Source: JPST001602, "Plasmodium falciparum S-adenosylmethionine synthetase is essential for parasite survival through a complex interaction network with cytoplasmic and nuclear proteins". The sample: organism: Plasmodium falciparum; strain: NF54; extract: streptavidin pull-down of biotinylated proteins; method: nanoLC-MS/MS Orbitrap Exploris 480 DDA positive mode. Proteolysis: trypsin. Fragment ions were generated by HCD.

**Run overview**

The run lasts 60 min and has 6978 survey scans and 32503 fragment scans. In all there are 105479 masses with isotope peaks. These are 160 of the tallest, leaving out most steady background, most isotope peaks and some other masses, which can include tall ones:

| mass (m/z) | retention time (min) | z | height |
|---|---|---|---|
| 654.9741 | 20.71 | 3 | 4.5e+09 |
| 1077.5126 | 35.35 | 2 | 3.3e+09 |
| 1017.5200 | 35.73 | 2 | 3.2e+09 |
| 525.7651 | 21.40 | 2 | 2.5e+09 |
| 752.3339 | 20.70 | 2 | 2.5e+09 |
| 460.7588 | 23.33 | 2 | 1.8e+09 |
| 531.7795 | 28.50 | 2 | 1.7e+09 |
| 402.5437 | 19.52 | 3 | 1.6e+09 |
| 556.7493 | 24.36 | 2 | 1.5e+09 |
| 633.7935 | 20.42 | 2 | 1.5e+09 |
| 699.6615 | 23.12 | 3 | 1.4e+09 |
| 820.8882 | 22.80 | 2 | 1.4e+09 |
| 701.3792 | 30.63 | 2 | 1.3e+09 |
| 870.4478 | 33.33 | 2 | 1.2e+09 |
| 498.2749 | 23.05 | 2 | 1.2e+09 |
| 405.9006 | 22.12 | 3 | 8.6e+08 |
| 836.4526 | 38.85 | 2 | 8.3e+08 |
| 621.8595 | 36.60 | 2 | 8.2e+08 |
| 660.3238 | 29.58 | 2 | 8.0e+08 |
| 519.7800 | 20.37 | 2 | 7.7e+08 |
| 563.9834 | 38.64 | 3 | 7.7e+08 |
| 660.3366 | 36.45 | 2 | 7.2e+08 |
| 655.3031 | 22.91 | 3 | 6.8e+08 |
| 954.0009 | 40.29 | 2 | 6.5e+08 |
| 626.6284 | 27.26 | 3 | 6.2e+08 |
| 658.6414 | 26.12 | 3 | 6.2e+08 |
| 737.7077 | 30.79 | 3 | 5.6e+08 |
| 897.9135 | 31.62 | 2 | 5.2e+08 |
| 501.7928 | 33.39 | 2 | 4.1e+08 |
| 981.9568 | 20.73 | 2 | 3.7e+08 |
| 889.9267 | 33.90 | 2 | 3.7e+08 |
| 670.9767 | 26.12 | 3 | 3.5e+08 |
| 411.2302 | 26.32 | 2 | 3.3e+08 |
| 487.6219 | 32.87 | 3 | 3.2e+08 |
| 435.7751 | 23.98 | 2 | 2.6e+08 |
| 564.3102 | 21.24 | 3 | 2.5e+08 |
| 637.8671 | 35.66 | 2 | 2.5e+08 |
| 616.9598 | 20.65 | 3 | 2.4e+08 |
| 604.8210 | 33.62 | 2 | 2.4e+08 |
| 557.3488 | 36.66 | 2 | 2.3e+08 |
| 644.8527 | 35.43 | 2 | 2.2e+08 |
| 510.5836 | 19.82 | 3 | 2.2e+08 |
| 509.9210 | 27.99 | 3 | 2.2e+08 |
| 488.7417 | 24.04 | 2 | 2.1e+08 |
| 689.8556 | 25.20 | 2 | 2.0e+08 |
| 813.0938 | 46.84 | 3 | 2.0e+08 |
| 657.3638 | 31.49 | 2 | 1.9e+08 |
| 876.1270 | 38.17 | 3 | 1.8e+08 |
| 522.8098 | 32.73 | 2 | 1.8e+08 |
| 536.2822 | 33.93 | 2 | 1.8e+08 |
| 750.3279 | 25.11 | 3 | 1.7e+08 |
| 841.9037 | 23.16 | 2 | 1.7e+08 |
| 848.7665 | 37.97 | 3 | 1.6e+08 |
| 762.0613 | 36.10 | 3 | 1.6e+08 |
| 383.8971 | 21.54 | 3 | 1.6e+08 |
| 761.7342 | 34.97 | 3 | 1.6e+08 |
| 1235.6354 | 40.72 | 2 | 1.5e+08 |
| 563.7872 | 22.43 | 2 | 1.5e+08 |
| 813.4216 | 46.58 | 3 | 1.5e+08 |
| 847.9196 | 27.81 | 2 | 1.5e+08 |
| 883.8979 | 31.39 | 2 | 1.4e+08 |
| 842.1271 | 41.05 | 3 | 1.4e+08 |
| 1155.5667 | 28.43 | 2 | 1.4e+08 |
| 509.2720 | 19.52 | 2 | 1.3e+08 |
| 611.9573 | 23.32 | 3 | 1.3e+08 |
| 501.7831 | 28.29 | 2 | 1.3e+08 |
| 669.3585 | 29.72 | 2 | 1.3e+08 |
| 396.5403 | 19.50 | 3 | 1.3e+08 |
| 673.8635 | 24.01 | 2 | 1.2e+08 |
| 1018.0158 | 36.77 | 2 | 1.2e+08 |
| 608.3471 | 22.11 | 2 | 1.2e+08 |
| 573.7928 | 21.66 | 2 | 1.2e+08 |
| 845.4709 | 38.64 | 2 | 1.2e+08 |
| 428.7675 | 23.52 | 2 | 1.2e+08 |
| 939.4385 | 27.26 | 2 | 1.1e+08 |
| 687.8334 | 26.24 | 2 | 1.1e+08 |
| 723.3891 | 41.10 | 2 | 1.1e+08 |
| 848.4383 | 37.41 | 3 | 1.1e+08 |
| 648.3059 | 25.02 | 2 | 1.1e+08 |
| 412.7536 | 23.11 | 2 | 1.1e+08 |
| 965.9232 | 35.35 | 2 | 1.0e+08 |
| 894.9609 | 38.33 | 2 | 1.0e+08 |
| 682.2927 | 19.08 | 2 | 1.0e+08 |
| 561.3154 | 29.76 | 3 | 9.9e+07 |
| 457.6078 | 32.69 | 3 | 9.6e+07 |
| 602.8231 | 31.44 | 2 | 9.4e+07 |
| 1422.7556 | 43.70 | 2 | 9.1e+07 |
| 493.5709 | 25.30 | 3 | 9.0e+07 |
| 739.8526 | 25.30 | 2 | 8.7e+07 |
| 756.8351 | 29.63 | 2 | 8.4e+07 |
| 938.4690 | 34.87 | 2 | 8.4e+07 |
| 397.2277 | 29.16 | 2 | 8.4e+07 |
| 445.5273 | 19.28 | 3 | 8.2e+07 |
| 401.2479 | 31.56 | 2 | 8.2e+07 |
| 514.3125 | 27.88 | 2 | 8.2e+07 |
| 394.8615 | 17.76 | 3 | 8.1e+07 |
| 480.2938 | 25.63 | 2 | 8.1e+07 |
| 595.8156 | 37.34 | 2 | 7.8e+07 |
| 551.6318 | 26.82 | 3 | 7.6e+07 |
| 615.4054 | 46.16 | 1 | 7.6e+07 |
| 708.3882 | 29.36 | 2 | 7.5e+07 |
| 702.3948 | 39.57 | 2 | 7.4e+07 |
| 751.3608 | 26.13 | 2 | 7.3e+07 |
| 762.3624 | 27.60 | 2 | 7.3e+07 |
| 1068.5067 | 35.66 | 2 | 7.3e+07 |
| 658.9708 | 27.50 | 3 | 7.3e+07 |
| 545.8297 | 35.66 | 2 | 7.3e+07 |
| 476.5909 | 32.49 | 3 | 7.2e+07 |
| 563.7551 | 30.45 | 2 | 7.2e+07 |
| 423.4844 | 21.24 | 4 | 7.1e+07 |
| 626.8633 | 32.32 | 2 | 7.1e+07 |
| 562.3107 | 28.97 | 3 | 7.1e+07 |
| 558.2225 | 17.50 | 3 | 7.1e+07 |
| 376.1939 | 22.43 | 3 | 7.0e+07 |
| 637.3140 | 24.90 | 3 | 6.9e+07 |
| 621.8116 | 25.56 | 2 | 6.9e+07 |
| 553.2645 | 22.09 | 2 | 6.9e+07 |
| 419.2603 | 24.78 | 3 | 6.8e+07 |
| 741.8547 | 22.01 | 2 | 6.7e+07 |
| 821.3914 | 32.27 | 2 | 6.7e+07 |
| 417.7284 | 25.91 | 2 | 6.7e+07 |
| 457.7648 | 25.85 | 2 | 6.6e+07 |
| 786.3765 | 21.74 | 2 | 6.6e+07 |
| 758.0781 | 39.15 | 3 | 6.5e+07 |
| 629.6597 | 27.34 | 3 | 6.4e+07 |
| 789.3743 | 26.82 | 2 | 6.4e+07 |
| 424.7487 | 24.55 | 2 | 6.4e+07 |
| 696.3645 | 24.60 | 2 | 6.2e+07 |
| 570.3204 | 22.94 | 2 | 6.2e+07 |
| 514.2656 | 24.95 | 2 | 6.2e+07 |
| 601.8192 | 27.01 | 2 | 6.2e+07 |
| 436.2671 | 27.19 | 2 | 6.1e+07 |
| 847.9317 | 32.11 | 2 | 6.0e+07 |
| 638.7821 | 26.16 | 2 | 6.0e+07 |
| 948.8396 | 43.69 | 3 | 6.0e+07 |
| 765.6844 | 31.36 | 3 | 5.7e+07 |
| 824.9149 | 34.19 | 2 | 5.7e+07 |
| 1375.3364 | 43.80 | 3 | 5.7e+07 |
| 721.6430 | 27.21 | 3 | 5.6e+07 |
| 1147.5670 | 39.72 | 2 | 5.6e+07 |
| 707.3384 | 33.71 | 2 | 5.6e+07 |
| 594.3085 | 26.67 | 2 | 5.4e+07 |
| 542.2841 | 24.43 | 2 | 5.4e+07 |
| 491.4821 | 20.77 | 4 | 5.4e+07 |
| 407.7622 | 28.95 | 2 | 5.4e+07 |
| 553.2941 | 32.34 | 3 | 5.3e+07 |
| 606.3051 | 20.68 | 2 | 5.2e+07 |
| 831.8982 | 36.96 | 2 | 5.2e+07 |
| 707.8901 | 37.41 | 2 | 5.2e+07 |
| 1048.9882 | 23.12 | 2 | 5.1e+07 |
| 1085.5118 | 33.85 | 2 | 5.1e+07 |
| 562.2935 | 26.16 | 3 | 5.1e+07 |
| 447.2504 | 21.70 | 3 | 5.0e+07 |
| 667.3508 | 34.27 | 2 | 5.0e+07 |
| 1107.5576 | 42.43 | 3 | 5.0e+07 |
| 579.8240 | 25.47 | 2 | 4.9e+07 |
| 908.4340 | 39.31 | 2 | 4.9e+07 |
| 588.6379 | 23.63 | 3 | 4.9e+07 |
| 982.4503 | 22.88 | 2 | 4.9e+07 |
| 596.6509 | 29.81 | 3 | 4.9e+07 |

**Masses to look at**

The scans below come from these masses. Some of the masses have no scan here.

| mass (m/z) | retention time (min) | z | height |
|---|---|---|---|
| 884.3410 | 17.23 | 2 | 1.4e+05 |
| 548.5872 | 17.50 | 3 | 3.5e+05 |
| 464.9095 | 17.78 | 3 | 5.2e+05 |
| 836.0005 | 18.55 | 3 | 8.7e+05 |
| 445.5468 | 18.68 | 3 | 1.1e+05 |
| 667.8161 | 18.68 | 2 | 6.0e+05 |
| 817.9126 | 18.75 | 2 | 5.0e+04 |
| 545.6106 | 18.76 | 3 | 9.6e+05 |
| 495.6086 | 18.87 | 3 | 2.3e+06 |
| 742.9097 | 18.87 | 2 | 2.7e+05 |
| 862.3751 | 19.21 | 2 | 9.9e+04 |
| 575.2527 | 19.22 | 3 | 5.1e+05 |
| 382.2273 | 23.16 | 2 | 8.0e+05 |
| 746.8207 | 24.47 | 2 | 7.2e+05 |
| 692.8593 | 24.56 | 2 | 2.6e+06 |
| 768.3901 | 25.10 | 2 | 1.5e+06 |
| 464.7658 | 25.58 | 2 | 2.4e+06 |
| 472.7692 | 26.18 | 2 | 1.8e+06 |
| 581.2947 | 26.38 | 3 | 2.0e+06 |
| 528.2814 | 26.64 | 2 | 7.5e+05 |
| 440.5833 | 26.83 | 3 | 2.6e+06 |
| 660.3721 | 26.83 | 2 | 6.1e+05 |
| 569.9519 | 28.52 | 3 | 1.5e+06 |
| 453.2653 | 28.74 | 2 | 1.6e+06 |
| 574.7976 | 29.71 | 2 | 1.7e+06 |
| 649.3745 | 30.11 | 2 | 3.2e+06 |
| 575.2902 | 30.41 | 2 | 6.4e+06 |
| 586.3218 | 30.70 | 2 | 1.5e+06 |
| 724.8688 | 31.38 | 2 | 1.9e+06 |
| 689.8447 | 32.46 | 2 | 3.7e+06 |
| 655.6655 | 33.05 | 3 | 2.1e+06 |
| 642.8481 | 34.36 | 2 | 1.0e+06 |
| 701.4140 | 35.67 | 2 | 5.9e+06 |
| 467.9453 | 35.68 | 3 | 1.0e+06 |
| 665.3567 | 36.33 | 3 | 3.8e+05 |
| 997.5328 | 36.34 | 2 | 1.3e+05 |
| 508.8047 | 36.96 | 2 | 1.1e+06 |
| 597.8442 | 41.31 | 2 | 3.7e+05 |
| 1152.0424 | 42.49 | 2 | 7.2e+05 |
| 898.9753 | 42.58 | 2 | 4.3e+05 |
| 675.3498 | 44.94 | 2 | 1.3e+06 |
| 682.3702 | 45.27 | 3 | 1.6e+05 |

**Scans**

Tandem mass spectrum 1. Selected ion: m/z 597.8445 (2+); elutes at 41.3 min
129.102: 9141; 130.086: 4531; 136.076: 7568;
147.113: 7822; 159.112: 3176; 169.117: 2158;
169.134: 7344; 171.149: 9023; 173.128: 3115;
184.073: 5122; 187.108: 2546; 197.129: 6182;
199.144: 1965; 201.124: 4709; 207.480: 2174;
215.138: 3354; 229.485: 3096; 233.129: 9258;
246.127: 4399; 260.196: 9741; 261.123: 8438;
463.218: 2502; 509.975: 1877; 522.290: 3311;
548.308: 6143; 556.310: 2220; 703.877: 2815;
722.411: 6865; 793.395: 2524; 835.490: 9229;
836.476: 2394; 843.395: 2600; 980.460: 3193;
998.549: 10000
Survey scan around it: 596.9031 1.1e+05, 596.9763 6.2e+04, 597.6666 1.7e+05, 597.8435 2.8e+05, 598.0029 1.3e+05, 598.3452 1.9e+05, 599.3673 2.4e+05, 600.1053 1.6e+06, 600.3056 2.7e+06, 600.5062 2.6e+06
Match: VPYLSIFDIK, probability 0.99
Fragment ions:
129.102,y(1)-H2O
130.086,y(1)-NH3
136.076,imm Y
147.113,y(1)
169.134,a(2)
173.128,LS-CO internal
197.129,b(2)
201.124,LS internal
233.129,PY-CO internal
260.196,y(2)
261.123,PY internal
463.218,SIFD internal
522.290,y(4)
548.308,y(9)++
722.411,y(6)
835.490,y(7)
998.549,y(8)

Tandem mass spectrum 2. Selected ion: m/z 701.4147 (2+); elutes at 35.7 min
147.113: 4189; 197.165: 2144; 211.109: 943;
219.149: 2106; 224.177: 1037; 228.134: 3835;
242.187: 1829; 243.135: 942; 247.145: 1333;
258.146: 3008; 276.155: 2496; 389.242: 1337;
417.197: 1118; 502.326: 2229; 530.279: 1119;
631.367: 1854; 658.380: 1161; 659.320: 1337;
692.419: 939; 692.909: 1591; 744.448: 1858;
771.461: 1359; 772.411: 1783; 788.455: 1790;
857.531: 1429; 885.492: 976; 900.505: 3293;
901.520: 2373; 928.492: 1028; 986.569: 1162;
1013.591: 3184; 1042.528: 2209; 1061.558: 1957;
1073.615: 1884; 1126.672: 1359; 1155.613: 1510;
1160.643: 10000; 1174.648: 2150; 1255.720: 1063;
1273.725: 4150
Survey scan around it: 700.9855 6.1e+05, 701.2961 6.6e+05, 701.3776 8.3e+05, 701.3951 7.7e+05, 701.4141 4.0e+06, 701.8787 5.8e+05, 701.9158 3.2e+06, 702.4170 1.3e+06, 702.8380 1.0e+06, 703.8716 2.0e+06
Match: KLSSELIELLEK, probability 0.99
Fragment ions:
147.113,y(1)
224.177,b(2)-H2O
242.187,b(2)
243.135,EL internal
258.146,y(2)-H2O
276.155,y(2)
389.242,y(3)
417.197,LSSE internal
502.326,y(4)
631.367,y(5)
658.380,b(6)
692.909,p-NH3++
744.448,y(6)
771.461,b(7)
857.531,y(7)
900.505,b(8)
986.569,y(8)
1013.591,b(9)
1073.615,y(9)
1126.672,b(10)
1160.643,y(10)
1255.720,b(11)
1273.725,y(11)

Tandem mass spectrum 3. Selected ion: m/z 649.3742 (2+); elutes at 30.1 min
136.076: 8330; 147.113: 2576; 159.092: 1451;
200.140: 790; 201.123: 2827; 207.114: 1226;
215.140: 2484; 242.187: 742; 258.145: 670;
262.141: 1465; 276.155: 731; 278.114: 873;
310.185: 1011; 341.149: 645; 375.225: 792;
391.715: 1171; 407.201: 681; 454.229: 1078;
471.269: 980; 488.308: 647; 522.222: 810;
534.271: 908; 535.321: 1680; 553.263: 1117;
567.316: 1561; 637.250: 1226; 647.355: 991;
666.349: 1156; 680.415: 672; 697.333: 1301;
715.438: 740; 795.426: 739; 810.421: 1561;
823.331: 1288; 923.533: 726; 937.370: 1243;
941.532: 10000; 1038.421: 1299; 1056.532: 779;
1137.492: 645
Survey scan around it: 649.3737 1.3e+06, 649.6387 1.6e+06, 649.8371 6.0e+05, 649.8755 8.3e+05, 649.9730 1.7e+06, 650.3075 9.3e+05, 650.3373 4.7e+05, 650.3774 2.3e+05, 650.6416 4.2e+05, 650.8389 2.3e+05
Match: DLKPENLLLDK, probability 0.65; DLKPENILLDK, probability 0.35
Fragment ions for the leading candidate:
147.113,y(1)
201.123,a(2)
242.187,LK internal
262.141,y(2)
341.149,PEN internal
375.225,y(3)
454.229,PENL internal
471.269,y(8)++
488.308,y(4)
535.321,y(9)++
567.316,b(10)-H2O++
715.438,y(6)
923.533,b(8)
941.532,y(8)

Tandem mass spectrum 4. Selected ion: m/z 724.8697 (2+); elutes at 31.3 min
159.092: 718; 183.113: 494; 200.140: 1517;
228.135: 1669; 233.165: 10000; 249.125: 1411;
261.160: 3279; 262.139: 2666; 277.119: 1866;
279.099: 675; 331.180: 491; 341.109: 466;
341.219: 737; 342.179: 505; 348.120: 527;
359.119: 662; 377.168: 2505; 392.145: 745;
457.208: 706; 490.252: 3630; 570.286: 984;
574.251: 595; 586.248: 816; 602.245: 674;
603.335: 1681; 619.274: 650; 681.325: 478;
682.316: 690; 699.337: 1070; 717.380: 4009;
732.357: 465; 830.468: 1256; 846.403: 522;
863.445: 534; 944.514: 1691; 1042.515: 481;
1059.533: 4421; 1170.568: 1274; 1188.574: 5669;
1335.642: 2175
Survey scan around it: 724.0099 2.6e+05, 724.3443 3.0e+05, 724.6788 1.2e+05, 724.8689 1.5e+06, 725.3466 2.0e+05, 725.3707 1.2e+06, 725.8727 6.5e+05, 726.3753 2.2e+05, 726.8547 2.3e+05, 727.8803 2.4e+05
Match: IFEDNINIIDDK, probability 0.99
Fragment ions:
200.140,NI-CO internal
228.135,NI internal
233.165,a(2)
249.125,FE-CO internal
261.160,b(2)
262.139,y(2)
277.119,FE internal
341.109,EDN-H2O internal
341.219,INI internal
342.179,NIN internal
359.119,EDN internal
377.168,y(3)
392.145,FED internal
457.208,DNIN internal
490.252,y(4)
602.245,b(5)-NH3
603.335,y(5)
619.274,b(5)
717.380,y(6)
732.357,b(6)
830.468,y(7)
846.403,b(7)
944.514,y(8)
1042.515,y(9)-NH3
1059.533,y(9)
1170.568,b(10)-NH3
1188.574,y(10)
1335.642,y(11)

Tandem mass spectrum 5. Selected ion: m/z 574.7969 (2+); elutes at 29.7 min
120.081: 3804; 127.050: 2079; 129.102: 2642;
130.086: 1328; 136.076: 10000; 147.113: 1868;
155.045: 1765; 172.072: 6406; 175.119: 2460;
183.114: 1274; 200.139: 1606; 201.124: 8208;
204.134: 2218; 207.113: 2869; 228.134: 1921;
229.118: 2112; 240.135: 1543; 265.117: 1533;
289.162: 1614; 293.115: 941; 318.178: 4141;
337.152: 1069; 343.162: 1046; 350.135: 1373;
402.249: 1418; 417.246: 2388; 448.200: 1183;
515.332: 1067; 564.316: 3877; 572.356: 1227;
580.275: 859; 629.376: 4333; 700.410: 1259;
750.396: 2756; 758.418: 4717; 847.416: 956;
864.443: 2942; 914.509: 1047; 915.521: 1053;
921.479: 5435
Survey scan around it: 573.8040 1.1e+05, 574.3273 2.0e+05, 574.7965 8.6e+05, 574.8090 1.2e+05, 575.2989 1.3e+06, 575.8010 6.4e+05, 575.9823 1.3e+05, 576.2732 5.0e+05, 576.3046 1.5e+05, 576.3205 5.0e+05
Match: GNINWFVNGK, probability 0.99
Fragment ions:
120.081,imm F
129.102,y(1)-H2O
130.086,y(1)-NH3
147.113,y(1)
155.045,b(2)-NH3
172.072,b(2)
204.134,y(2)
318.178,y(3)
417.246,y(4)
448.200,NWF internal
564.316,y(5)
750.396,y(6)
847.416,y(7)-NH3
864.443,y(7)

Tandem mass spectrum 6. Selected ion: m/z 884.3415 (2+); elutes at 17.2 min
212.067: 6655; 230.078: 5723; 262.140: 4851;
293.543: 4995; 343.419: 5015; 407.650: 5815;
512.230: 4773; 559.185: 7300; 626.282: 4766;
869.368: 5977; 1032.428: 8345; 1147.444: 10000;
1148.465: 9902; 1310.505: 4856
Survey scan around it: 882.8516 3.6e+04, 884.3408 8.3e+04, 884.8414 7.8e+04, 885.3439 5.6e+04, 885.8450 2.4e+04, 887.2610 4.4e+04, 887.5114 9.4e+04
Match: DNNNYDYNENSYDK, probability 0.99
Fragment ions:
212.067,b(2)-H2O
230.078,b(2)
262.140,y(2)
512.230,y(4)
626.282,y(5)
869.368,y(7)
1032.428,y(8)
1147.444,y(9)
1310.505,y(10)

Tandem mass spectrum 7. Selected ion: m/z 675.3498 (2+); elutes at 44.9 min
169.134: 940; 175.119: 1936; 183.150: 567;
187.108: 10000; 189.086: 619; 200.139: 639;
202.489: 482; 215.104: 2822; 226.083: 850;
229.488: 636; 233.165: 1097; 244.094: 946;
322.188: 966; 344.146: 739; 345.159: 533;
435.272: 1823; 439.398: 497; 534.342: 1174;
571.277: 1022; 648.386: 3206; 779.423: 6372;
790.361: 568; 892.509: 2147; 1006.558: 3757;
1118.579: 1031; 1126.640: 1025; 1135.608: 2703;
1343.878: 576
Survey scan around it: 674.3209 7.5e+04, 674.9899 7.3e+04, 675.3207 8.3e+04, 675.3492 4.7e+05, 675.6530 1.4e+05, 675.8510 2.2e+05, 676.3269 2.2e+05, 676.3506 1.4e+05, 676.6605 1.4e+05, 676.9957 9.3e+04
Match: DVENLMNVLFR, probability 0.99
Fragment ions:
175.119,y(1)
187.108,a(2)
215.104,b(2)
226.083,EN-H2O internal
244.094,EN internal
322.188,y(2)
344.146,b(3)
345.159,MNV internal
435.272,y(3)
534.342,y(4)
571.277,b(5)
648.386,y(5)
779.423,y(6)
892.509,y(7)
1006.558,y(8)
1118.579,y(9)-NH3
1135.608,y(9)

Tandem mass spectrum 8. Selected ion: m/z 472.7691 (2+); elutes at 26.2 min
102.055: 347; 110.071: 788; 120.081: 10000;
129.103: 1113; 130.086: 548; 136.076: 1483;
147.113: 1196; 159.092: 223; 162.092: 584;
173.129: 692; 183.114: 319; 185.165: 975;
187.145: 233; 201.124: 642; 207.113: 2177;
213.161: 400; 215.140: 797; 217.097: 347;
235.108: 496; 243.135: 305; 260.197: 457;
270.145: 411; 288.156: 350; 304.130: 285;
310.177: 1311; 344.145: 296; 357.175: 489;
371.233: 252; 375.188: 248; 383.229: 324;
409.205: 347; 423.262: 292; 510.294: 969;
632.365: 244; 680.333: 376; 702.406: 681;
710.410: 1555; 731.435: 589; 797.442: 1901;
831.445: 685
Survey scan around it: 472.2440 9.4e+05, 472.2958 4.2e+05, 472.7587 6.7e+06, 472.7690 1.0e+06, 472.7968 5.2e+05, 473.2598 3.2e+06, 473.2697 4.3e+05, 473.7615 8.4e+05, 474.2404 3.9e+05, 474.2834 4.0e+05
Match: IEDIDVIK, probability 0.80; LEVDIDIK, probability 0.10
Fragment ions for the leading candidate:
102.055,imm E
129.103,y(1)-H2O
130.086,y(1)-NH3
147.113,y(1)
215.140,a(2)
243.135,b(2)
260.197,y(2)
702.406,y(6)
831.445,y(7)
Another precursor seems to contribute: FSSISIYK (2+), giving b(2) 235.108, y(2) 310.177, y(3) 423.262, y(4) 510.294, y(6) 710.410, y(7) 797.442

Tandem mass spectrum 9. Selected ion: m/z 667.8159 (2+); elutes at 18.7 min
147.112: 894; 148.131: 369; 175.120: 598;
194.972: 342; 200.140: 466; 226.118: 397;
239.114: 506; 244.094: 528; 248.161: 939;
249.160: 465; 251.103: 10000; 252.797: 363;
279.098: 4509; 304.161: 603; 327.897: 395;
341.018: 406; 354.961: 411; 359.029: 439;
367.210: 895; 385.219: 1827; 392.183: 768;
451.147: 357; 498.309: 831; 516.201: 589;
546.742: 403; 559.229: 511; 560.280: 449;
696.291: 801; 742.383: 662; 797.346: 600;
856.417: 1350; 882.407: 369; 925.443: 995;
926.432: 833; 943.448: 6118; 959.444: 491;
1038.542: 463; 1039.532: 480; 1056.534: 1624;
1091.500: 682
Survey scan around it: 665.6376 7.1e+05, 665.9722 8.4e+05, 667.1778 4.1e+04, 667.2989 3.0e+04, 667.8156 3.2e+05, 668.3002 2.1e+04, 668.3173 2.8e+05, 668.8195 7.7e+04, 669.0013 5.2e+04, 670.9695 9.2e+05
Match: DYISNEDIHTK, probability 0.99
Fragment ions:
147.112,y(1)
239.114,HT internal
244.094,NE internal
248.161,y(2)
251.103,a(2)
279.098,b(2)
367.210,y(3)-H2O
385.219,y(3)
392.183,b(3)
498.309,y(4)
742.383,y(6)
856.417,y(7)
925.443,y(8)-H2O
926.432,y(8)-NH3
943.448,y(8)
1056.534,y(9)

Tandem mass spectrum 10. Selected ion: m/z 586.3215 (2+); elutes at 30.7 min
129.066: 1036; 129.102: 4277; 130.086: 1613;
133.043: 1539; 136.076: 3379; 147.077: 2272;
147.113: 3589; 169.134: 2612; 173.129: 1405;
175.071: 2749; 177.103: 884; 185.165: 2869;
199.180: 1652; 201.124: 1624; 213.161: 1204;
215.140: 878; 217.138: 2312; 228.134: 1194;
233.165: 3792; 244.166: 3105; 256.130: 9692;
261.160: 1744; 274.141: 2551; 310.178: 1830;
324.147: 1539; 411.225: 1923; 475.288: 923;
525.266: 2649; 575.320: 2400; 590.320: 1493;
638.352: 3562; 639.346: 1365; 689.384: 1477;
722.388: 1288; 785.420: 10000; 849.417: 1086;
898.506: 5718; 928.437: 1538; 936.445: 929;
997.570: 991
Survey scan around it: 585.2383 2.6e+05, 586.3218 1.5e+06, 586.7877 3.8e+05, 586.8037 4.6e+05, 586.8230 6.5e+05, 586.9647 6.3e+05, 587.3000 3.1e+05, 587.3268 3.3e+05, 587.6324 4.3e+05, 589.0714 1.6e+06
Match: SSVIFLNTYK, probability 0.99
Fragment ions:
129.102,y(1)-H2O
130.086,y(1)-NH3
136.076,imm Y
147.077,a(2)
147.113,y(1)
175.071,b(2)
185.165,VI-CO internal
213.161,VI internal
228.134,LN internal
233.165,IF-CO internal
256.130,b(3)-H2O
261.160,IF internal
274.141,b(3)
310.178,y(2)
411.225,y(3)
525.266,y(4)
638.352,y(5)
785.420,y(6)
898.506,y(7)
997.570,y(8)

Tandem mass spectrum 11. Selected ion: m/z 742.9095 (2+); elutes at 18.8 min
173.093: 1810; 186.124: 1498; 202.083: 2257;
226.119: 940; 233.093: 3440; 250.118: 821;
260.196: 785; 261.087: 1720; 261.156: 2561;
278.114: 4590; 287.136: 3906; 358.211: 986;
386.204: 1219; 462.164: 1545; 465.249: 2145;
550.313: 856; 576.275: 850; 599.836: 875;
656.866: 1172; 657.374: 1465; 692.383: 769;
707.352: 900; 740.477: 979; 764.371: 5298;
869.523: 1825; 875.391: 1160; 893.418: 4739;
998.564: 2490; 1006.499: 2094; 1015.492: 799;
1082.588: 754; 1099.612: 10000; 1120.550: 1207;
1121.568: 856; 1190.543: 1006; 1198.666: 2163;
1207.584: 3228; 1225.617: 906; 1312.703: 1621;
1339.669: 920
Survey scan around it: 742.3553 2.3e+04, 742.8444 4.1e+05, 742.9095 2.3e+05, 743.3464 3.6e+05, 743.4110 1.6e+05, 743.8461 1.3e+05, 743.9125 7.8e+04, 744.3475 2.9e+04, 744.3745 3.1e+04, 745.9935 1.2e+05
Match: TANVTEENRPIIK, probability 0.99
Fragment ions:
173.093,b(2)
260.196,y(2)
287.136,b(3)
358.211,a(4)
386.204,b(4)
550.313,y(9)++
599.836,y(10)++
656.866,y(11)++
657.374,y(11)++ M+1
692.383,y(12)++
740.477,y(6)
869.523,y(7)
998.564,y(8)
1015.492,b(9)
1082.588,y(9)-NH3
1099.612,y(9)
1198.666,y(10)
1225.617,b(11)
1312.703,y(11)

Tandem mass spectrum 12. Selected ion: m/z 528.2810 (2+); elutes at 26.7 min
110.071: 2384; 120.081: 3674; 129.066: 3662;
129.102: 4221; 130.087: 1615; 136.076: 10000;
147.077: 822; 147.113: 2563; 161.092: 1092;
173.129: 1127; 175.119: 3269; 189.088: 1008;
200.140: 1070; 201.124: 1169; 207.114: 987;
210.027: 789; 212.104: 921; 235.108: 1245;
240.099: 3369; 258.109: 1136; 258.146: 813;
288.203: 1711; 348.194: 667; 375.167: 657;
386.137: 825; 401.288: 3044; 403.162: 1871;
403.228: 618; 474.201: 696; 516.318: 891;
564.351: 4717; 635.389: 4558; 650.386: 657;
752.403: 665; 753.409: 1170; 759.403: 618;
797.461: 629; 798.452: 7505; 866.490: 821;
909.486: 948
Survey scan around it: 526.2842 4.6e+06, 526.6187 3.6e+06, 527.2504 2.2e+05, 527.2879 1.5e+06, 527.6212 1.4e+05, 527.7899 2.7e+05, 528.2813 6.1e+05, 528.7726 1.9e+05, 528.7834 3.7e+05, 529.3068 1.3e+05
Match: EQYAYLIR, probability 0.99
Fragment ions:
136.076,imm Y
175.119,y(1)
207.114,YA-CO internal
235.108,YA internal
240.099,b(2)-H2O
258.109,b(2)
288.203,y(2)
348.194,AYL internal
401.288,y(3)
403.162,b(3)-H2O
474.201,b(4)-H2O
564.351,y(4)
635.389,y(5)
798.452,y(6)
909.486,y(7)-NH3

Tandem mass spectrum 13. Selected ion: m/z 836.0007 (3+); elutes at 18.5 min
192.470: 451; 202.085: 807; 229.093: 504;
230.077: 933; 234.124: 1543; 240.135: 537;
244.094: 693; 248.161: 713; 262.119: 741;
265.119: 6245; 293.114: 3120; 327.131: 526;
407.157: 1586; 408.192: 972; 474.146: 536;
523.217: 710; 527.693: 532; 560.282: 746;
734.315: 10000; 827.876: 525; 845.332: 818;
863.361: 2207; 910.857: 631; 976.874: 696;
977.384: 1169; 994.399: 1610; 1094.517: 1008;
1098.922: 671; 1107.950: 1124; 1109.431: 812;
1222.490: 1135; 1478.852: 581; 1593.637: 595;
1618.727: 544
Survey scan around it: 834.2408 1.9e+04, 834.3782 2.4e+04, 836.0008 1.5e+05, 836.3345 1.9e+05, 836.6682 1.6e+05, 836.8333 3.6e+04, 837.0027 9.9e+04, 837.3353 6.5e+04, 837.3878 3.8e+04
Match: YENFDNEDEKNNMEPNDC[Carbamidomethyl]TK, probability 0.99
Fragment ions:
229.093,NN internal
230.077,DN internal
234.124,NF-CO internal
244.094,EN internal
248.161,y(2)
262.119,NF internal
265.119,a(2)
293.114,b(2)
327.131,PND internal
407.157,b(3)
408.192,y(3)
474.146,DNED internal
523.217,y(4)
734.315,y(6)
863.361,y(7)
910.857,y(15)-NH3++
994.399,y(8)
1098.922,y(18)-NH3++
1222.490,y(10)

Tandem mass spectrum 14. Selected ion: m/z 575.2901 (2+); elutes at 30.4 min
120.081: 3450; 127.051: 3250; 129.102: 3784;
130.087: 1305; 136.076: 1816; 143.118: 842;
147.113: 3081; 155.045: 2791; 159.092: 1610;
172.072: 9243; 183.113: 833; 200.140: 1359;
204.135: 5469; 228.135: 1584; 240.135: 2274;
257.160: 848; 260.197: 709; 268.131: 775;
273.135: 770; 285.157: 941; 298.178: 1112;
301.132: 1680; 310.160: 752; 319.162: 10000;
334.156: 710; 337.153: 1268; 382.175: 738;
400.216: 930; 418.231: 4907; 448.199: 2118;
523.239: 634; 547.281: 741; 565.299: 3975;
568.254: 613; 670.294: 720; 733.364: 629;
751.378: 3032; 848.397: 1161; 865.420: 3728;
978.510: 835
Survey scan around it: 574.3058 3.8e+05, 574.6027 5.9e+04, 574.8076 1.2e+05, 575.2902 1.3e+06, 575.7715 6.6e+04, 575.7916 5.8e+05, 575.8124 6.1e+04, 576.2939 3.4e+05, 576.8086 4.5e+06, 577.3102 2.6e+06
Compared with scan 5, the neutral mass is about 0.99 Da heavier. Recurring here: that scan's b(2), y(1) and y(2). Shifted by that mass: scan 5's y(3) to 319.162, y(4) to 418.231, y(5) to 565.299, y(6) to 751.378, y(7) to 865.420.
Match: GNINWFVN[Deamidated]GK, probability 0.99
Fragment ions:
120.081,imm F
129.102,y(1)-H2O
130.087,y(1)-NH3
147.113,y(1)
155.045,b(2)-NH3
159.092,imm W
172.072,b(2)
200.140,NI-CO internal
204.135,y(2)
228.135,NI internal
257.160,a(3)
268.131,b(3)-NH3
273.135,NW-CO internal
285.157,b(3)
301.132,NW internal
319.162,y(3)
334.156,WF internal
382.175,b(4)-NH3
418.231,y(4)
448.199,NWF internal
565.299,y(5)
568.254,b(5)-NH3
751.378,y(6)
848.397,y(7)-NH3
865.420,y(7)
978.510,y(8)

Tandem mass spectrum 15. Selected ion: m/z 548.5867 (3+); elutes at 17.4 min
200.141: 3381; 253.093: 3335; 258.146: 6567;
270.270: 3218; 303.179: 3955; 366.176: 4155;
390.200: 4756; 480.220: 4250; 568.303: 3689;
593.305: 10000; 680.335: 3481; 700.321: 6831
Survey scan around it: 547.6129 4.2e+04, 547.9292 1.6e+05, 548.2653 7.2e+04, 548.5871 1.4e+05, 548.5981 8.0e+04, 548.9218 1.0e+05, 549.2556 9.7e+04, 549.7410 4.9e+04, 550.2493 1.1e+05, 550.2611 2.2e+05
Match: NLHDLSTNNNMDQK, probability 0.90
Fragment ions:
200.141,a(2)
253.093,HD internal
258.146,y(2)-NH3
366.176,LHD internal
390.200,y(3)
480.220,b(4)
593.305,b(5)
680.335,b(6)

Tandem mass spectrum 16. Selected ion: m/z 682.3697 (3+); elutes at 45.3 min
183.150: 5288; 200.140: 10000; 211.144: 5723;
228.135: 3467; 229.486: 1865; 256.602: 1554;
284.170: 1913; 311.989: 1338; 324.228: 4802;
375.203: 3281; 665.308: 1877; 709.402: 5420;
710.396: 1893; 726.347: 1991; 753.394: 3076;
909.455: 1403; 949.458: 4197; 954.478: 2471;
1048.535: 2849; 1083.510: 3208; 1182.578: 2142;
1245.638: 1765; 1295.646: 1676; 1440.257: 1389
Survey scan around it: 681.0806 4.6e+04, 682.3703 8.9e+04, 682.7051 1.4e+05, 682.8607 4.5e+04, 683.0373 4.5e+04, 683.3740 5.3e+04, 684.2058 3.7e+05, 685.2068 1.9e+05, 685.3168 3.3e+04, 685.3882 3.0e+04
Match: NIFLNVVMEYIPQTVHK, probability 0.90
Fragment ions:
200.140,a(2)
228.135,b(2)
284.170,y(2)
375.203,b(3)
709.402,y(6)
1245.638,y(10)

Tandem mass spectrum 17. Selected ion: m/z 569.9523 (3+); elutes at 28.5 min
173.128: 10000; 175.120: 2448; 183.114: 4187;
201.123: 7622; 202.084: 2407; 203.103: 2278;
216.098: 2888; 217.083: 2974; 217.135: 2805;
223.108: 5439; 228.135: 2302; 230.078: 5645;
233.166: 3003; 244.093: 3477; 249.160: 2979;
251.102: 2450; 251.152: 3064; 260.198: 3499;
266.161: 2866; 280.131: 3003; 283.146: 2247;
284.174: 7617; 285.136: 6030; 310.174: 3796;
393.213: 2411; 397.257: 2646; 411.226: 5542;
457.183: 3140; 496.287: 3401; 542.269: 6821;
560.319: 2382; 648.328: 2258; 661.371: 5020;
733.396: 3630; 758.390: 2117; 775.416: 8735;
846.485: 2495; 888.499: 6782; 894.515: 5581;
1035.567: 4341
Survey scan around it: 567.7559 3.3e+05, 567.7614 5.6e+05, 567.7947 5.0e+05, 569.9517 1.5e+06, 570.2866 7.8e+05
Match: VTNDNEFLNTYLHK, probability 0.99
Fragment ions:
173.128,a(2)
183.114,b(2)-H2O
201.123,b(2)
266.161,y(2)-H2O
284.174,y(2)
397.257,y(3)
560.319,y(4)
661.371,y(5)
758.390,y(6)-NH3
775.416,y(6)
888.499,y(7)
1035.567,y(8)

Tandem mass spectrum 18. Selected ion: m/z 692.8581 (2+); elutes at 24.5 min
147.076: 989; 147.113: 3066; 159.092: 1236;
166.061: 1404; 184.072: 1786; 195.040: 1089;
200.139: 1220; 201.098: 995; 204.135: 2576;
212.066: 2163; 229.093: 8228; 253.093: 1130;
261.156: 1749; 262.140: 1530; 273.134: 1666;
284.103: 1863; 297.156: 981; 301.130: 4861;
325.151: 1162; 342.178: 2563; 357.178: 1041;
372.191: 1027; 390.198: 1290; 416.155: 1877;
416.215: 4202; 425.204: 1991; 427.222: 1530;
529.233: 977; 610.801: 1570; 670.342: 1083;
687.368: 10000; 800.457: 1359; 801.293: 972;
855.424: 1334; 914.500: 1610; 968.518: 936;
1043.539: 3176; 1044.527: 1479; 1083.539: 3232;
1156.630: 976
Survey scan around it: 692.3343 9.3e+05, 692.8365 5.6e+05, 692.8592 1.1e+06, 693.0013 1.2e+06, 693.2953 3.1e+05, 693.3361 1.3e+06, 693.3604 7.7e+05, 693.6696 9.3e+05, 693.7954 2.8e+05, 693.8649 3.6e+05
Match: NNIENIPSIENK, probability 0.99
Fragment ions:
147.113,y(1)
201.098,a(2)
212.066,b(2)-NH3
229.093,b(2)
261.156,y(2)
325.151,b(3)-NH3
342.178,b(3)
357.178,NIE internal
372.191,y(3)-H2O
390.198,y(3)
427.222,PSIE internal
670.342,y(6)-NH3
687.368,y(6)
800.457,y(7)
914.500,y(8)
1043.539,y(9)
1156.630,y(10)

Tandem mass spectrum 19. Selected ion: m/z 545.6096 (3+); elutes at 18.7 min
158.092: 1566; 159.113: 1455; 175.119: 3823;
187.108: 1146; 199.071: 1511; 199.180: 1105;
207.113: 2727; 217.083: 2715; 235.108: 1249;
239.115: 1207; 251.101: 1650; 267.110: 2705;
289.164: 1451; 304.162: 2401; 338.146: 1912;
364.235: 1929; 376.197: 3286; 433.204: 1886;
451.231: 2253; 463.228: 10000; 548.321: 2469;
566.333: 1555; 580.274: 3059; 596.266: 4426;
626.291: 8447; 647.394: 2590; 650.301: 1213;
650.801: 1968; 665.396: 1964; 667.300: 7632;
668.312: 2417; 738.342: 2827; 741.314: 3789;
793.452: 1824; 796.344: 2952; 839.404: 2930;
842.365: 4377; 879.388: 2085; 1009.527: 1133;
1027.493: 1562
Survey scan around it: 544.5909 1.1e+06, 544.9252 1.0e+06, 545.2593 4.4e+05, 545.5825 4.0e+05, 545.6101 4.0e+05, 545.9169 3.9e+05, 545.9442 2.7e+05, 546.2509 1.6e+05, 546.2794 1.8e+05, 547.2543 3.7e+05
Match: ILHTTVQTDYSSNR, probability 0.99
Fragment ions:
158.092,y(1)-NH3
175.119,y(1)
199.071,TD-H2O internal
199.180,a(2)
217.083,TD internal
239.115,HT internal
251.101,YS internal
289.164,y(2)
364.235,b(3)
376.197,y(3)
463.228,y(4)
548.321,b(5)-H2O
566.333,b(5)
626.291,y(5)
647.394,b(6)-H2O
665.396,b(6)
741.314,y(6)
793.452,b(7)
842.365,y(7)
1009.527,b(9)
Another precursor seems to contribute: HEAIETDTAAYEER (3+), giving b(2) 267.110, y(2) 304.162, b(3) 338.146, y(3) 433.204, b(4) 451.231, b(5) 580.274, y(4) 596.266, y(6) 738.342, b(7) 796.344

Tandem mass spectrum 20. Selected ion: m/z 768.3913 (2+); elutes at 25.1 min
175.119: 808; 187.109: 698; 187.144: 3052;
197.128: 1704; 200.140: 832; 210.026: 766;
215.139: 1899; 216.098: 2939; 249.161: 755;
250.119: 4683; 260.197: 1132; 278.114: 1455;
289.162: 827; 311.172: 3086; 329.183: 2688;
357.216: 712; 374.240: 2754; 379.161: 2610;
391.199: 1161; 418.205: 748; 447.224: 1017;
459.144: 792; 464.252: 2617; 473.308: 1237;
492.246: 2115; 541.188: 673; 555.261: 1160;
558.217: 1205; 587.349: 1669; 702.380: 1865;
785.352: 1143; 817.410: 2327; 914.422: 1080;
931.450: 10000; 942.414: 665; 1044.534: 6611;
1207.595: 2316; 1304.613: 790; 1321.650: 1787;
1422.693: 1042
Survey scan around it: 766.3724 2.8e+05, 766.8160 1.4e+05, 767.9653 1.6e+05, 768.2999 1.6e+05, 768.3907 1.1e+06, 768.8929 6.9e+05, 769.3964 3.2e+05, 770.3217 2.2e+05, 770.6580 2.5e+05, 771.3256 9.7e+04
Match: ITNYINDDNVNIK, probability 0.99
Fragment ions:
187.144,a(2)
197.128,b(2)-H2O
215.139,b(2)
216.098,TN internal
250.119,NY-CO internal
260.197,y(2)
278.114,NY internal
311.172,b(3)-H2O
329.183,b(3)
357.216,y(3)-NH3
374.240,y(3)
379.161,TNY internal
391.199,NYI internal
459.144,NDDN internal
464.252,a(4)
473.308,y(4)
492.246,b(4)
587.349,y(5)
702.380,y(6)
817.410,y(7)
914.422,y(8)-NH3
931.450,y(8)
1044.534,y(9)
1207.595,y(10)
1304.613,y(11)-NH3
1321.650,y(11)
1422.693,y(12)

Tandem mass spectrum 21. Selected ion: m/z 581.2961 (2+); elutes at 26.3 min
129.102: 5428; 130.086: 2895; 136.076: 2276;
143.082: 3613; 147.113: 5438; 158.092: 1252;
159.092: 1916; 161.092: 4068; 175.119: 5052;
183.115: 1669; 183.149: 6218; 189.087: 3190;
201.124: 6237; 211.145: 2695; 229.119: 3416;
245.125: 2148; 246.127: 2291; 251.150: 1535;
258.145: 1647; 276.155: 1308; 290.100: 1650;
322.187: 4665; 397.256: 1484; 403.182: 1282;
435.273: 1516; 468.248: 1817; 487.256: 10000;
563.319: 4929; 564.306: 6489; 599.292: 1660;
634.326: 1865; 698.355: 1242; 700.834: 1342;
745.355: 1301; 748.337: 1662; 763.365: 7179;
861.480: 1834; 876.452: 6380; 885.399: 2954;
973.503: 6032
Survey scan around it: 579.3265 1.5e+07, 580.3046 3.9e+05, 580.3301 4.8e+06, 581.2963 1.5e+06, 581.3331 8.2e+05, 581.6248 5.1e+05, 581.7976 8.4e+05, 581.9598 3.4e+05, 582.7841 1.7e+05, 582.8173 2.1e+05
Match: STPLEQMVEK, probability 0.99
Fragment ions:
129.102,y(1)-H2O
130.086,y(1)-NH3
147.113,y(1)
161.092,a(2)
189.087,b(2)
258.145,a(3)
276.155,y(2)
468.248,PLEQ internal
487.256,y(8)++
634.326,y(5)
698.355,PLEQMV internal
745.355,y(6)-H2O
763.365,y(6)
876.452,y(7)
973.503,y(8)

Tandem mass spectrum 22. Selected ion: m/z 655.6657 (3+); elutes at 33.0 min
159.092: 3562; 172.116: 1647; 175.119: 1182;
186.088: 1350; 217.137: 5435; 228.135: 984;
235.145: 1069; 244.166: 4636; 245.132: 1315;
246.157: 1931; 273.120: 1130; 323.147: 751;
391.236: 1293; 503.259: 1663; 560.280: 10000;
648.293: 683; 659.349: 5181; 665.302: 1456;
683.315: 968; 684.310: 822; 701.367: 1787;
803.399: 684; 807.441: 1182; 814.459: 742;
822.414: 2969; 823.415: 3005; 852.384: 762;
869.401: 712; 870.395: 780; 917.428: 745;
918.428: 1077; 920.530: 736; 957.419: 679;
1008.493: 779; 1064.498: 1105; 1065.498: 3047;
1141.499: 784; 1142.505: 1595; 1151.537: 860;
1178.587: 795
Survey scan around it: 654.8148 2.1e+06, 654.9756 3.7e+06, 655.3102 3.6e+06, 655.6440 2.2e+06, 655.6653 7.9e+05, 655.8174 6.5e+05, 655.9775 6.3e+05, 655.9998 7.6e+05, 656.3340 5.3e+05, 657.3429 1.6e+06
Match: VQEAHLTEDQIFYFPK, probability 0.90
Fragment ions:
228.135,b(2)
244.166,y(2)
391.236,y(3)
701.367,y(5)
814.459,y(6)
1151.537,b(10)
Another precursor seems to contribute: NAHSATTWSGQYVGGAEAR (3+), giving y(1) 175.119, b(2) 186.088, y(2) 246.157, b(3) 323.147, y(5) 503.259, y(6) 560.280, y(7) 659.349, b(7) 683.315, y(8) 822.414, b(11) 1141.499

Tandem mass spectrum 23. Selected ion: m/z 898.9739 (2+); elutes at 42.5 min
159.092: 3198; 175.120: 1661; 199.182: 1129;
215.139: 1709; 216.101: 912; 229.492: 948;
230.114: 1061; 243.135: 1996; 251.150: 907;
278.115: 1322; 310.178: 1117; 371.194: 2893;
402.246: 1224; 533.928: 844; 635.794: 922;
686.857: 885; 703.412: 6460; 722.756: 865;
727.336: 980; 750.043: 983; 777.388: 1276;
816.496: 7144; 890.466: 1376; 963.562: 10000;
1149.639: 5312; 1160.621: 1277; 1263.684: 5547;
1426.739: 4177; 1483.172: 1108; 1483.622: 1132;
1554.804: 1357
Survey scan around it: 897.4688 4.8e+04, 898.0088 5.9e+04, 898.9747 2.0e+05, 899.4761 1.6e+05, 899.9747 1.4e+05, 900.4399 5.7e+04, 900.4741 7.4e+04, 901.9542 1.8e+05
Match: IEQYNWFISTLNLR, probability 0.99
Fragment ions:
159.092,imm W
175.120,y(1)
215.139,a(2)
243.135,b(2)
278.115,YN internal
371.194,b(3)
402.246,y(3)
703.412,y(6)
816.496,y(7)
890.466,p-NH3++
963.562,y(8)
1149.639,y(9)
1263.684,y(10)
1426.739,y(11)
1554.804,y(12)

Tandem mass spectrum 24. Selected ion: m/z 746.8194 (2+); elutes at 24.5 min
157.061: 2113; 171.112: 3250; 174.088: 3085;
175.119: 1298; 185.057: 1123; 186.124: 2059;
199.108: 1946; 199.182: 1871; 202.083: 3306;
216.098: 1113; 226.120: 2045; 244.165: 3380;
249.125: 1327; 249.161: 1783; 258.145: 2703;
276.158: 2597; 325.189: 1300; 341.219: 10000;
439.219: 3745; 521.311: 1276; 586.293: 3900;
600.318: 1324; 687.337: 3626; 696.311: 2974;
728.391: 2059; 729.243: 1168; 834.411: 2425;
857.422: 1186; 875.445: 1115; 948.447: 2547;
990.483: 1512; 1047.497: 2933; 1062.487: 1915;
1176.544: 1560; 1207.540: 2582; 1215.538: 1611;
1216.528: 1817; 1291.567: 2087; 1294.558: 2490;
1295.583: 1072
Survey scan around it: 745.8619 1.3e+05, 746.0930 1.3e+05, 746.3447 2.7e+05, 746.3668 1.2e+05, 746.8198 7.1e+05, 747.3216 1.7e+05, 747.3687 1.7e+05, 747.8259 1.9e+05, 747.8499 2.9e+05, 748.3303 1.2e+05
Match: NSDNNNFTFYEK, probability 0.99
Fragment ions:
174.088,a(2)
185.057,b(2)-NH3
202.083,b(2)
258.145,y(2)-H2O
276.158,y(2)
439.219,y(3)
586.293,y(4)
687.337,y(5)
834.411,y(6)
948.447,y(7)
1062.487,y(8)
1176.544,y(9)
1291.567,y(10)

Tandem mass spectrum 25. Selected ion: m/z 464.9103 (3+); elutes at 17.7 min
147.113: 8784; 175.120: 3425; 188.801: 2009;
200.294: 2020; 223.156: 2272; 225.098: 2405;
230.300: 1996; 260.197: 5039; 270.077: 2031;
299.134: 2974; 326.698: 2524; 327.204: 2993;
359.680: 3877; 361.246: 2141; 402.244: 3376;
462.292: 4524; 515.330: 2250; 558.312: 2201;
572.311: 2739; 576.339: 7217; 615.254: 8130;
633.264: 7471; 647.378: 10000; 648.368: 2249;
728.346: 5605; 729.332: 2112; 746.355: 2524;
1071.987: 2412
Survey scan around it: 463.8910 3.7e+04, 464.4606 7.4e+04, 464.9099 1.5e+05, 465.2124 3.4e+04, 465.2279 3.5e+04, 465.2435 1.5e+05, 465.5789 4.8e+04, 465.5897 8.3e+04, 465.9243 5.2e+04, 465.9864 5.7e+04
Match: YTHSGSIANTTLK, probability 0.99
Fragment ions:
147.113,y(1)
225.098,HS internal
260.197,y(2)
361.246,y(3)
462.292,y(4)
576.339,y(5)
615.254,b(6)-H2O
633.264,b(6)
647.378,y(6)
728.346,b(7)-H2O
746.355,b(7)

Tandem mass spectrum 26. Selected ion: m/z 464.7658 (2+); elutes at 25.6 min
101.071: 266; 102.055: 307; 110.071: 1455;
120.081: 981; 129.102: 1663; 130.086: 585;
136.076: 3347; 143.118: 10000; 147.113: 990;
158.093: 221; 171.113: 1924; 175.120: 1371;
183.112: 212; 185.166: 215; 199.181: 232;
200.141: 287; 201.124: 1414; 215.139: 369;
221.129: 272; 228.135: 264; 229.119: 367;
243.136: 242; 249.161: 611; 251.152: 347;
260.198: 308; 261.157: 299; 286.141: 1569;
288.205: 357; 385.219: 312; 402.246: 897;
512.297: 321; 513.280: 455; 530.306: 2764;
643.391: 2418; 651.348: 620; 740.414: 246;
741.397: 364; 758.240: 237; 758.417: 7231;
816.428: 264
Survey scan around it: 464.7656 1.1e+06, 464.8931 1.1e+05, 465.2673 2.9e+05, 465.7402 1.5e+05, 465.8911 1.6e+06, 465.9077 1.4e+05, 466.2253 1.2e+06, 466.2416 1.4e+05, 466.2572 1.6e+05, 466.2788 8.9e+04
Match: GIDIQNLR, probability 0.99
Fragment ions:
101.071,imm Q
143.118,a(2)
158.093,y(1)-NH3
171.113,b(2)
175.120,y(1)
200.141,NL-CO internal
201.124,ID-CO internal
228.135,NL internal
229.119,ID internal
286.141,b(3)
288.205,y(2)
385.219,y(3)-NH3
402.246,y(3)
512.297,y(4)-H2O
513.280,y(4)-NH3
530.306,y(4)
643.391,y(5)
740.414,y(6)-H2O
741.397,y(6)-NH3
758.417,y(6)

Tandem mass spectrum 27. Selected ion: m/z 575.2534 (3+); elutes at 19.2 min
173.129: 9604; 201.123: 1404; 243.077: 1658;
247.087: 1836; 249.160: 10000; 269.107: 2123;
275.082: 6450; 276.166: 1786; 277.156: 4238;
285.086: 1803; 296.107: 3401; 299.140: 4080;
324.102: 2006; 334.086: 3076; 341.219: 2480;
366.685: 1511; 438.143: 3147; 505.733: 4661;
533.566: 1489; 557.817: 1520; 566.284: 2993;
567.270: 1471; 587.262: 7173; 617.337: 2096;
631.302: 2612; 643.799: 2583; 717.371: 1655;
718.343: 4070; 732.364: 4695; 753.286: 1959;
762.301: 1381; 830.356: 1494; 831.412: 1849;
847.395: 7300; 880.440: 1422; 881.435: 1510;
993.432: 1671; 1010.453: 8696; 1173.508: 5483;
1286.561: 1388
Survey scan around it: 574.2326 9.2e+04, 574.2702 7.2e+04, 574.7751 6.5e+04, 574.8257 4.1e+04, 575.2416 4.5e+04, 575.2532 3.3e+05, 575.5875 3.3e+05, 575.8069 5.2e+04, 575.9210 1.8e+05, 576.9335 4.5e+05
Match: NC[Carbamidomethyl]YIYYDDNNNKK, probability 0.99
Fragment ions:
247.087,a(2)
249.160,YI-CO internal
275.082,b(2)
277.156,YI internal
296.107,C[Carbamidomethyl]Y-CO internal
324.102,C[Carbamidomethyl]Y internal
366.685,y(6)++
438.143,b(3)
505.733,y(8)++
587.262,y(9)++
617.337,y(5)
643.799,y(10)++
732.364,y(6)
830.356,y(7)-NH3
847.395,y(7)
993.432,y(8)-NH3
1010.453,y(8)
1173.508,y(9)

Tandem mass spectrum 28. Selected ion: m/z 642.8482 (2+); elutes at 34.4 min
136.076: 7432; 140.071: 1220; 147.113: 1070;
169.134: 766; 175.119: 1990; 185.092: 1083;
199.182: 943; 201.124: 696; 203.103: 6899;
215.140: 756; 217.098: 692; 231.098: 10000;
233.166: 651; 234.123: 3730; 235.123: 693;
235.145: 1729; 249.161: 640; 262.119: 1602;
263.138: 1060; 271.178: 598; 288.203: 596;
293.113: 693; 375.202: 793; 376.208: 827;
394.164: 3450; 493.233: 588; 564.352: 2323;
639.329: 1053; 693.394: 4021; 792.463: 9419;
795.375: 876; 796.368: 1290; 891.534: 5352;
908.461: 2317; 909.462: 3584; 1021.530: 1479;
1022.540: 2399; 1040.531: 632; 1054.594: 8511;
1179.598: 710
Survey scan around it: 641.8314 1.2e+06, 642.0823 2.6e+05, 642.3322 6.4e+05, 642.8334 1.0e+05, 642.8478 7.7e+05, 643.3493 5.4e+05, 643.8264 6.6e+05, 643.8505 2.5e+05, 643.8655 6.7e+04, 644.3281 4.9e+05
Match: TEYVVEYIIR, probability 0.99
Fragment ions:
136.076,imm Y
175.119,y(1)
203.103,a(2)
231.098,b(2)
235.145,YV-CO internal
263.138,YV internal
271.178,y(2)-NH3
288.203,y(2)
293.113,EY internal
394.164,b(3)
493.233,b(4)
564.352,y(4)
693.394,y(5)
792.463,y(6)
891.534,y(7)
1054.594,y(8)

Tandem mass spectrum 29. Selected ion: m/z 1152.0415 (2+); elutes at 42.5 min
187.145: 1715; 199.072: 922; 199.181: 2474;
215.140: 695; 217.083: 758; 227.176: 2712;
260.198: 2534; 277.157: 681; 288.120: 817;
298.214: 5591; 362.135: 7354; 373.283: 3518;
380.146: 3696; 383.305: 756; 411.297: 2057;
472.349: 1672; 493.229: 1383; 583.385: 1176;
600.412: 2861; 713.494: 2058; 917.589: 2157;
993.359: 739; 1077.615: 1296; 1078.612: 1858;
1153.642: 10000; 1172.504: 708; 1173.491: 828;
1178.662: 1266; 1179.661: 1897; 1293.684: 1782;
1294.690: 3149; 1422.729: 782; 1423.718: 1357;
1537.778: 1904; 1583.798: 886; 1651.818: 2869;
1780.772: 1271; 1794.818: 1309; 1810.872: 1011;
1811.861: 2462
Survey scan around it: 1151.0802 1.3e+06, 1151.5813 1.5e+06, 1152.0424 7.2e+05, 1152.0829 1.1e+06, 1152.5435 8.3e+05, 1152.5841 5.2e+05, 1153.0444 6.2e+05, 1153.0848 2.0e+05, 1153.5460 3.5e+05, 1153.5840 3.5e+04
Match: DTYLC[Carbamidomethyl]NNEDTC[Carbamidomethyl]GFIQVLLK, probability 0.99
Fragment ions:
199.072,b(2)-H2O
199.181,LL-CO internal
217.083,b(2)
227.176,LL internal
260.198,y(2)
277.157,YL internal
362.135,b(3)-H2O
373.283,y(3)
380.146,b(3)
472.349,y(4)
493.229,b(4)
583.385,y(5)-NH3
600.412,y(5)
713.494,y(6)
917.589,y(8)
993.359,b(8)-NH3
1077.615,y(9)
1178.662,y(10)
1293.684,y(11)
1422.729,y(12)
1810.872,y(15)

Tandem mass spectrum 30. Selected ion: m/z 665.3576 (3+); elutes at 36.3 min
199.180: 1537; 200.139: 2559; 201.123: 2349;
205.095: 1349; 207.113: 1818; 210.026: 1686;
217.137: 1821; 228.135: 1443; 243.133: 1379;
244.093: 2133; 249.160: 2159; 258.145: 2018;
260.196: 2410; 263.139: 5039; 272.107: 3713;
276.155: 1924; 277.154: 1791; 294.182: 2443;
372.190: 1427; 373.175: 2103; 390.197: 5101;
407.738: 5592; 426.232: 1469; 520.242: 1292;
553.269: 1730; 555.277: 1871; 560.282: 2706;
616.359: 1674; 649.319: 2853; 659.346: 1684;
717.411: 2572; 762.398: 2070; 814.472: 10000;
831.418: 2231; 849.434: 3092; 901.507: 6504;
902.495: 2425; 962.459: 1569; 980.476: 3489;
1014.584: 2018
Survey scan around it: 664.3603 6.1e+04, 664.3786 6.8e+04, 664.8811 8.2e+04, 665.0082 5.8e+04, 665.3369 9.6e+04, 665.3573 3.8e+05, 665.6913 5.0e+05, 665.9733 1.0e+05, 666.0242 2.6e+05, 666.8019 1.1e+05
Match: DKIEYISMLSPTINEIK, probability 0.99
Fragment ions:
200.139,IN-CO internal
201.123,IS internal
228.135,IN internal
243.133,IE internal
244.093,NE internal
249.160,YI-CO internal
260.196,y(2)
277.154,YI internal
407.738,y(7)++
426.232,PTIN internal
555.277,PTINE internal
616.359,y(5)
649.319,b(5)
659.346,p-H2O+++
717.411,y(6)
762.398,b(6)
814.472,y(7)
831.418,b(7)-H2O
849.434,b(7)
901.507,y(8)
962.459,b(8)-H2O
980.476,b(8)
1014.584,y(9)

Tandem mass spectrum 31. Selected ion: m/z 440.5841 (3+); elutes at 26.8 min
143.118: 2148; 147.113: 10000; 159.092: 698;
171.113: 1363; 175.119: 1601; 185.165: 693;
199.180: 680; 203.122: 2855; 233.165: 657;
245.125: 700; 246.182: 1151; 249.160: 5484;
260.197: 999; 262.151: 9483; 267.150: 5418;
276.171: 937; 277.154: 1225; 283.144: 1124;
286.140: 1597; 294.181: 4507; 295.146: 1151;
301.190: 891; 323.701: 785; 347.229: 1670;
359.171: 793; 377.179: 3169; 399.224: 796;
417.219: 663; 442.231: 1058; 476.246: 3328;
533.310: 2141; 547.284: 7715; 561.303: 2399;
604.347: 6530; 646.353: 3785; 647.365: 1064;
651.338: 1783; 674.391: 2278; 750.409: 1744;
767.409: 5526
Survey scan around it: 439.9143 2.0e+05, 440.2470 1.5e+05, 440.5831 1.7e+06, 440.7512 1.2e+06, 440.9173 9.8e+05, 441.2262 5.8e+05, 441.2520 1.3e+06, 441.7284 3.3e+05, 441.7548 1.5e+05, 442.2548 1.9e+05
Match: FKDGIIVAVDSR, probability 0.99
Fragment ions:
175.119,y(1)
245.125,y(2)-NH3
262.151,y(2)
276.171,b(2)
286.140,DGI internal
359.171,y(3)-H2O
377.179,y(3)
399.224,DGII internal
476.246,y(4)
547.284,y(5)
561.303,b(5)
646.353,y(6)
674.391,b(6)
Another precursor seems to contribute: IYAWTVK (2+), giving y(1) 147.113, y(2) 246.182, b(2) 277.154, y(3) 347.229, y(4) 533.310, y(5) 604.347, y(6) 767.409

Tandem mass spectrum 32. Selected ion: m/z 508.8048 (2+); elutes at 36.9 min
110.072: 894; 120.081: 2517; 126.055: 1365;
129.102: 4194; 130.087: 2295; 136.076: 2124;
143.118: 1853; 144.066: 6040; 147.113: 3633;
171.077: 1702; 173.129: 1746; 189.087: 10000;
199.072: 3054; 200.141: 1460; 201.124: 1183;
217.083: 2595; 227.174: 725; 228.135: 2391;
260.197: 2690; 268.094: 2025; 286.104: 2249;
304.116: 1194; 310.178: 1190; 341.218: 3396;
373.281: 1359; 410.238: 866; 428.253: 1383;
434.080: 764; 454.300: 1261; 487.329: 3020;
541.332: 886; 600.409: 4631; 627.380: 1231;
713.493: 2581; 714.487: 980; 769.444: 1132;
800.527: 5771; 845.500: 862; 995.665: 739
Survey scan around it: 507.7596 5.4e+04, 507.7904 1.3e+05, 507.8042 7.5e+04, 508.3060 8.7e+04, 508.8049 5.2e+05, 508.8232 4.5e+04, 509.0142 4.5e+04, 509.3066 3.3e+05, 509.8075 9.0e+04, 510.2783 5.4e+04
Match: DTSLINLLK, probability 0.99
Fragment ions:
129.102,y(1)-H2O
130.087,y(1)-NH3
147.113,y(1)
173.129,SL-CO internal
189.087,a(2)
199.072,b(2)-H2O
200.141,IN-CO internal
201.124,SL internal
217.083,b(2)
227.174,LI internal
228.135,IN internal
260.197,y(2)
286.104,b(3)-H2O
304.116,b(3)
341.218,LIN internal
373.281,y(3)
428.253,SLIN internal
454.300,LINL internal
487.329,y(4)
600.409,y(5)
713.493,y(6)
800.527,y(7)

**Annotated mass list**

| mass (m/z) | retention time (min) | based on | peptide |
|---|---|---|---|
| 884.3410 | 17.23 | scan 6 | DNNNYDYNENSYDK |
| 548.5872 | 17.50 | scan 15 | NLHDLSTNNNMDQK |
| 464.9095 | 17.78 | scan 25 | YTHSGSIANTTLK |
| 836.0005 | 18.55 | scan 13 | YENFDNEDEKNNMEPNDC[Carbamidomethyl]TK |
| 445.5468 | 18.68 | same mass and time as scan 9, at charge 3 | DYISNEDIHTK |
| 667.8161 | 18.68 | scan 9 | DYISNEDIHTK |
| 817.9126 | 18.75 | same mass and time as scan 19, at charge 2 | ILHTTVQTDYSSNR |
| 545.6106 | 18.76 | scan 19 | ILHTTVQTDYSSNR |
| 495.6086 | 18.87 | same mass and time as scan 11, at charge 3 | TANVTEENRPIIK |
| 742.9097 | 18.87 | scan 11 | TANVTEENRPIIK |
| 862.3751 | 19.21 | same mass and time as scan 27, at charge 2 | NC[Carbamidomethyl]YIYYDDNNNKK |
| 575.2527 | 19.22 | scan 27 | NC[Carbamidomethyl]YIYYDDNNNKK |
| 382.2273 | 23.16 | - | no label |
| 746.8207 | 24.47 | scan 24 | NSDNNNFTFYEK |
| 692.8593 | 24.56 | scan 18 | NNIENIPSIENK |
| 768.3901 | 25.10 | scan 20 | ITNYINDDNVNIK |
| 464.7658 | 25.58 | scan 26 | GIDIQNLR |
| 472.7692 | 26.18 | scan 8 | IEDIDVIK (uncertain) |
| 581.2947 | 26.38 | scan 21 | STPLEQMVEK |
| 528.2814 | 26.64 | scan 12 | EQYAYLIR |
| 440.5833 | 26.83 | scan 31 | FKDGIIVAVDSR |
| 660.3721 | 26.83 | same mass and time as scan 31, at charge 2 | FKDGIIVAVDSR |
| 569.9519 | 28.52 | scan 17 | VTNDNEFLNTYLHK |
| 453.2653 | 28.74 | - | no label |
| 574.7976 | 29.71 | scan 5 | GNINWFVNGK |
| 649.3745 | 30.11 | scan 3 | DLKPENLLLDK (I or L uncertain) |
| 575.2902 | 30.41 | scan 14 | GNINWFVN[Deamidated]GK |
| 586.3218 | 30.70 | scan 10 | SSVIFLNTYK |
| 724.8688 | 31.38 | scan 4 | IFEDNINIIDDK |
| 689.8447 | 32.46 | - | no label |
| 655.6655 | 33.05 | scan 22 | VQEAHLTEDQIFYFPK |
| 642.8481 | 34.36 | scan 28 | TEYVVEYIIR |
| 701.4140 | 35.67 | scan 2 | KLSSELIELLEK |
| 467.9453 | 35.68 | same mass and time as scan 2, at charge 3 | KLSSELIELLEK |
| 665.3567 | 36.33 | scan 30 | DKIEYISMLSPTINEIK |
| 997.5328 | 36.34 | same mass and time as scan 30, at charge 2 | DKIEYISMLSPTINEIK |
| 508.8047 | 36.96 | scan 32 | DTSLINLLK |
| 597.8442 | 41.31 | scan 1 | VPYLSIFDIK |
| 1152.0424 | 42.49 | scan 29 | DTYLC[Carbamidomethyl]NNEDTC[Carbamidomethyl]GFIQVLLK |
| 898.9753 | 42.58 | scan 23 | IEQYNWFISTLNLR |
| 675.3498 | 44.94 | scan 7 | DVENLMNVLFR |
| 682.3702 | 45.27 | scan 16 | NIFLNVVMEYIPQTVHK |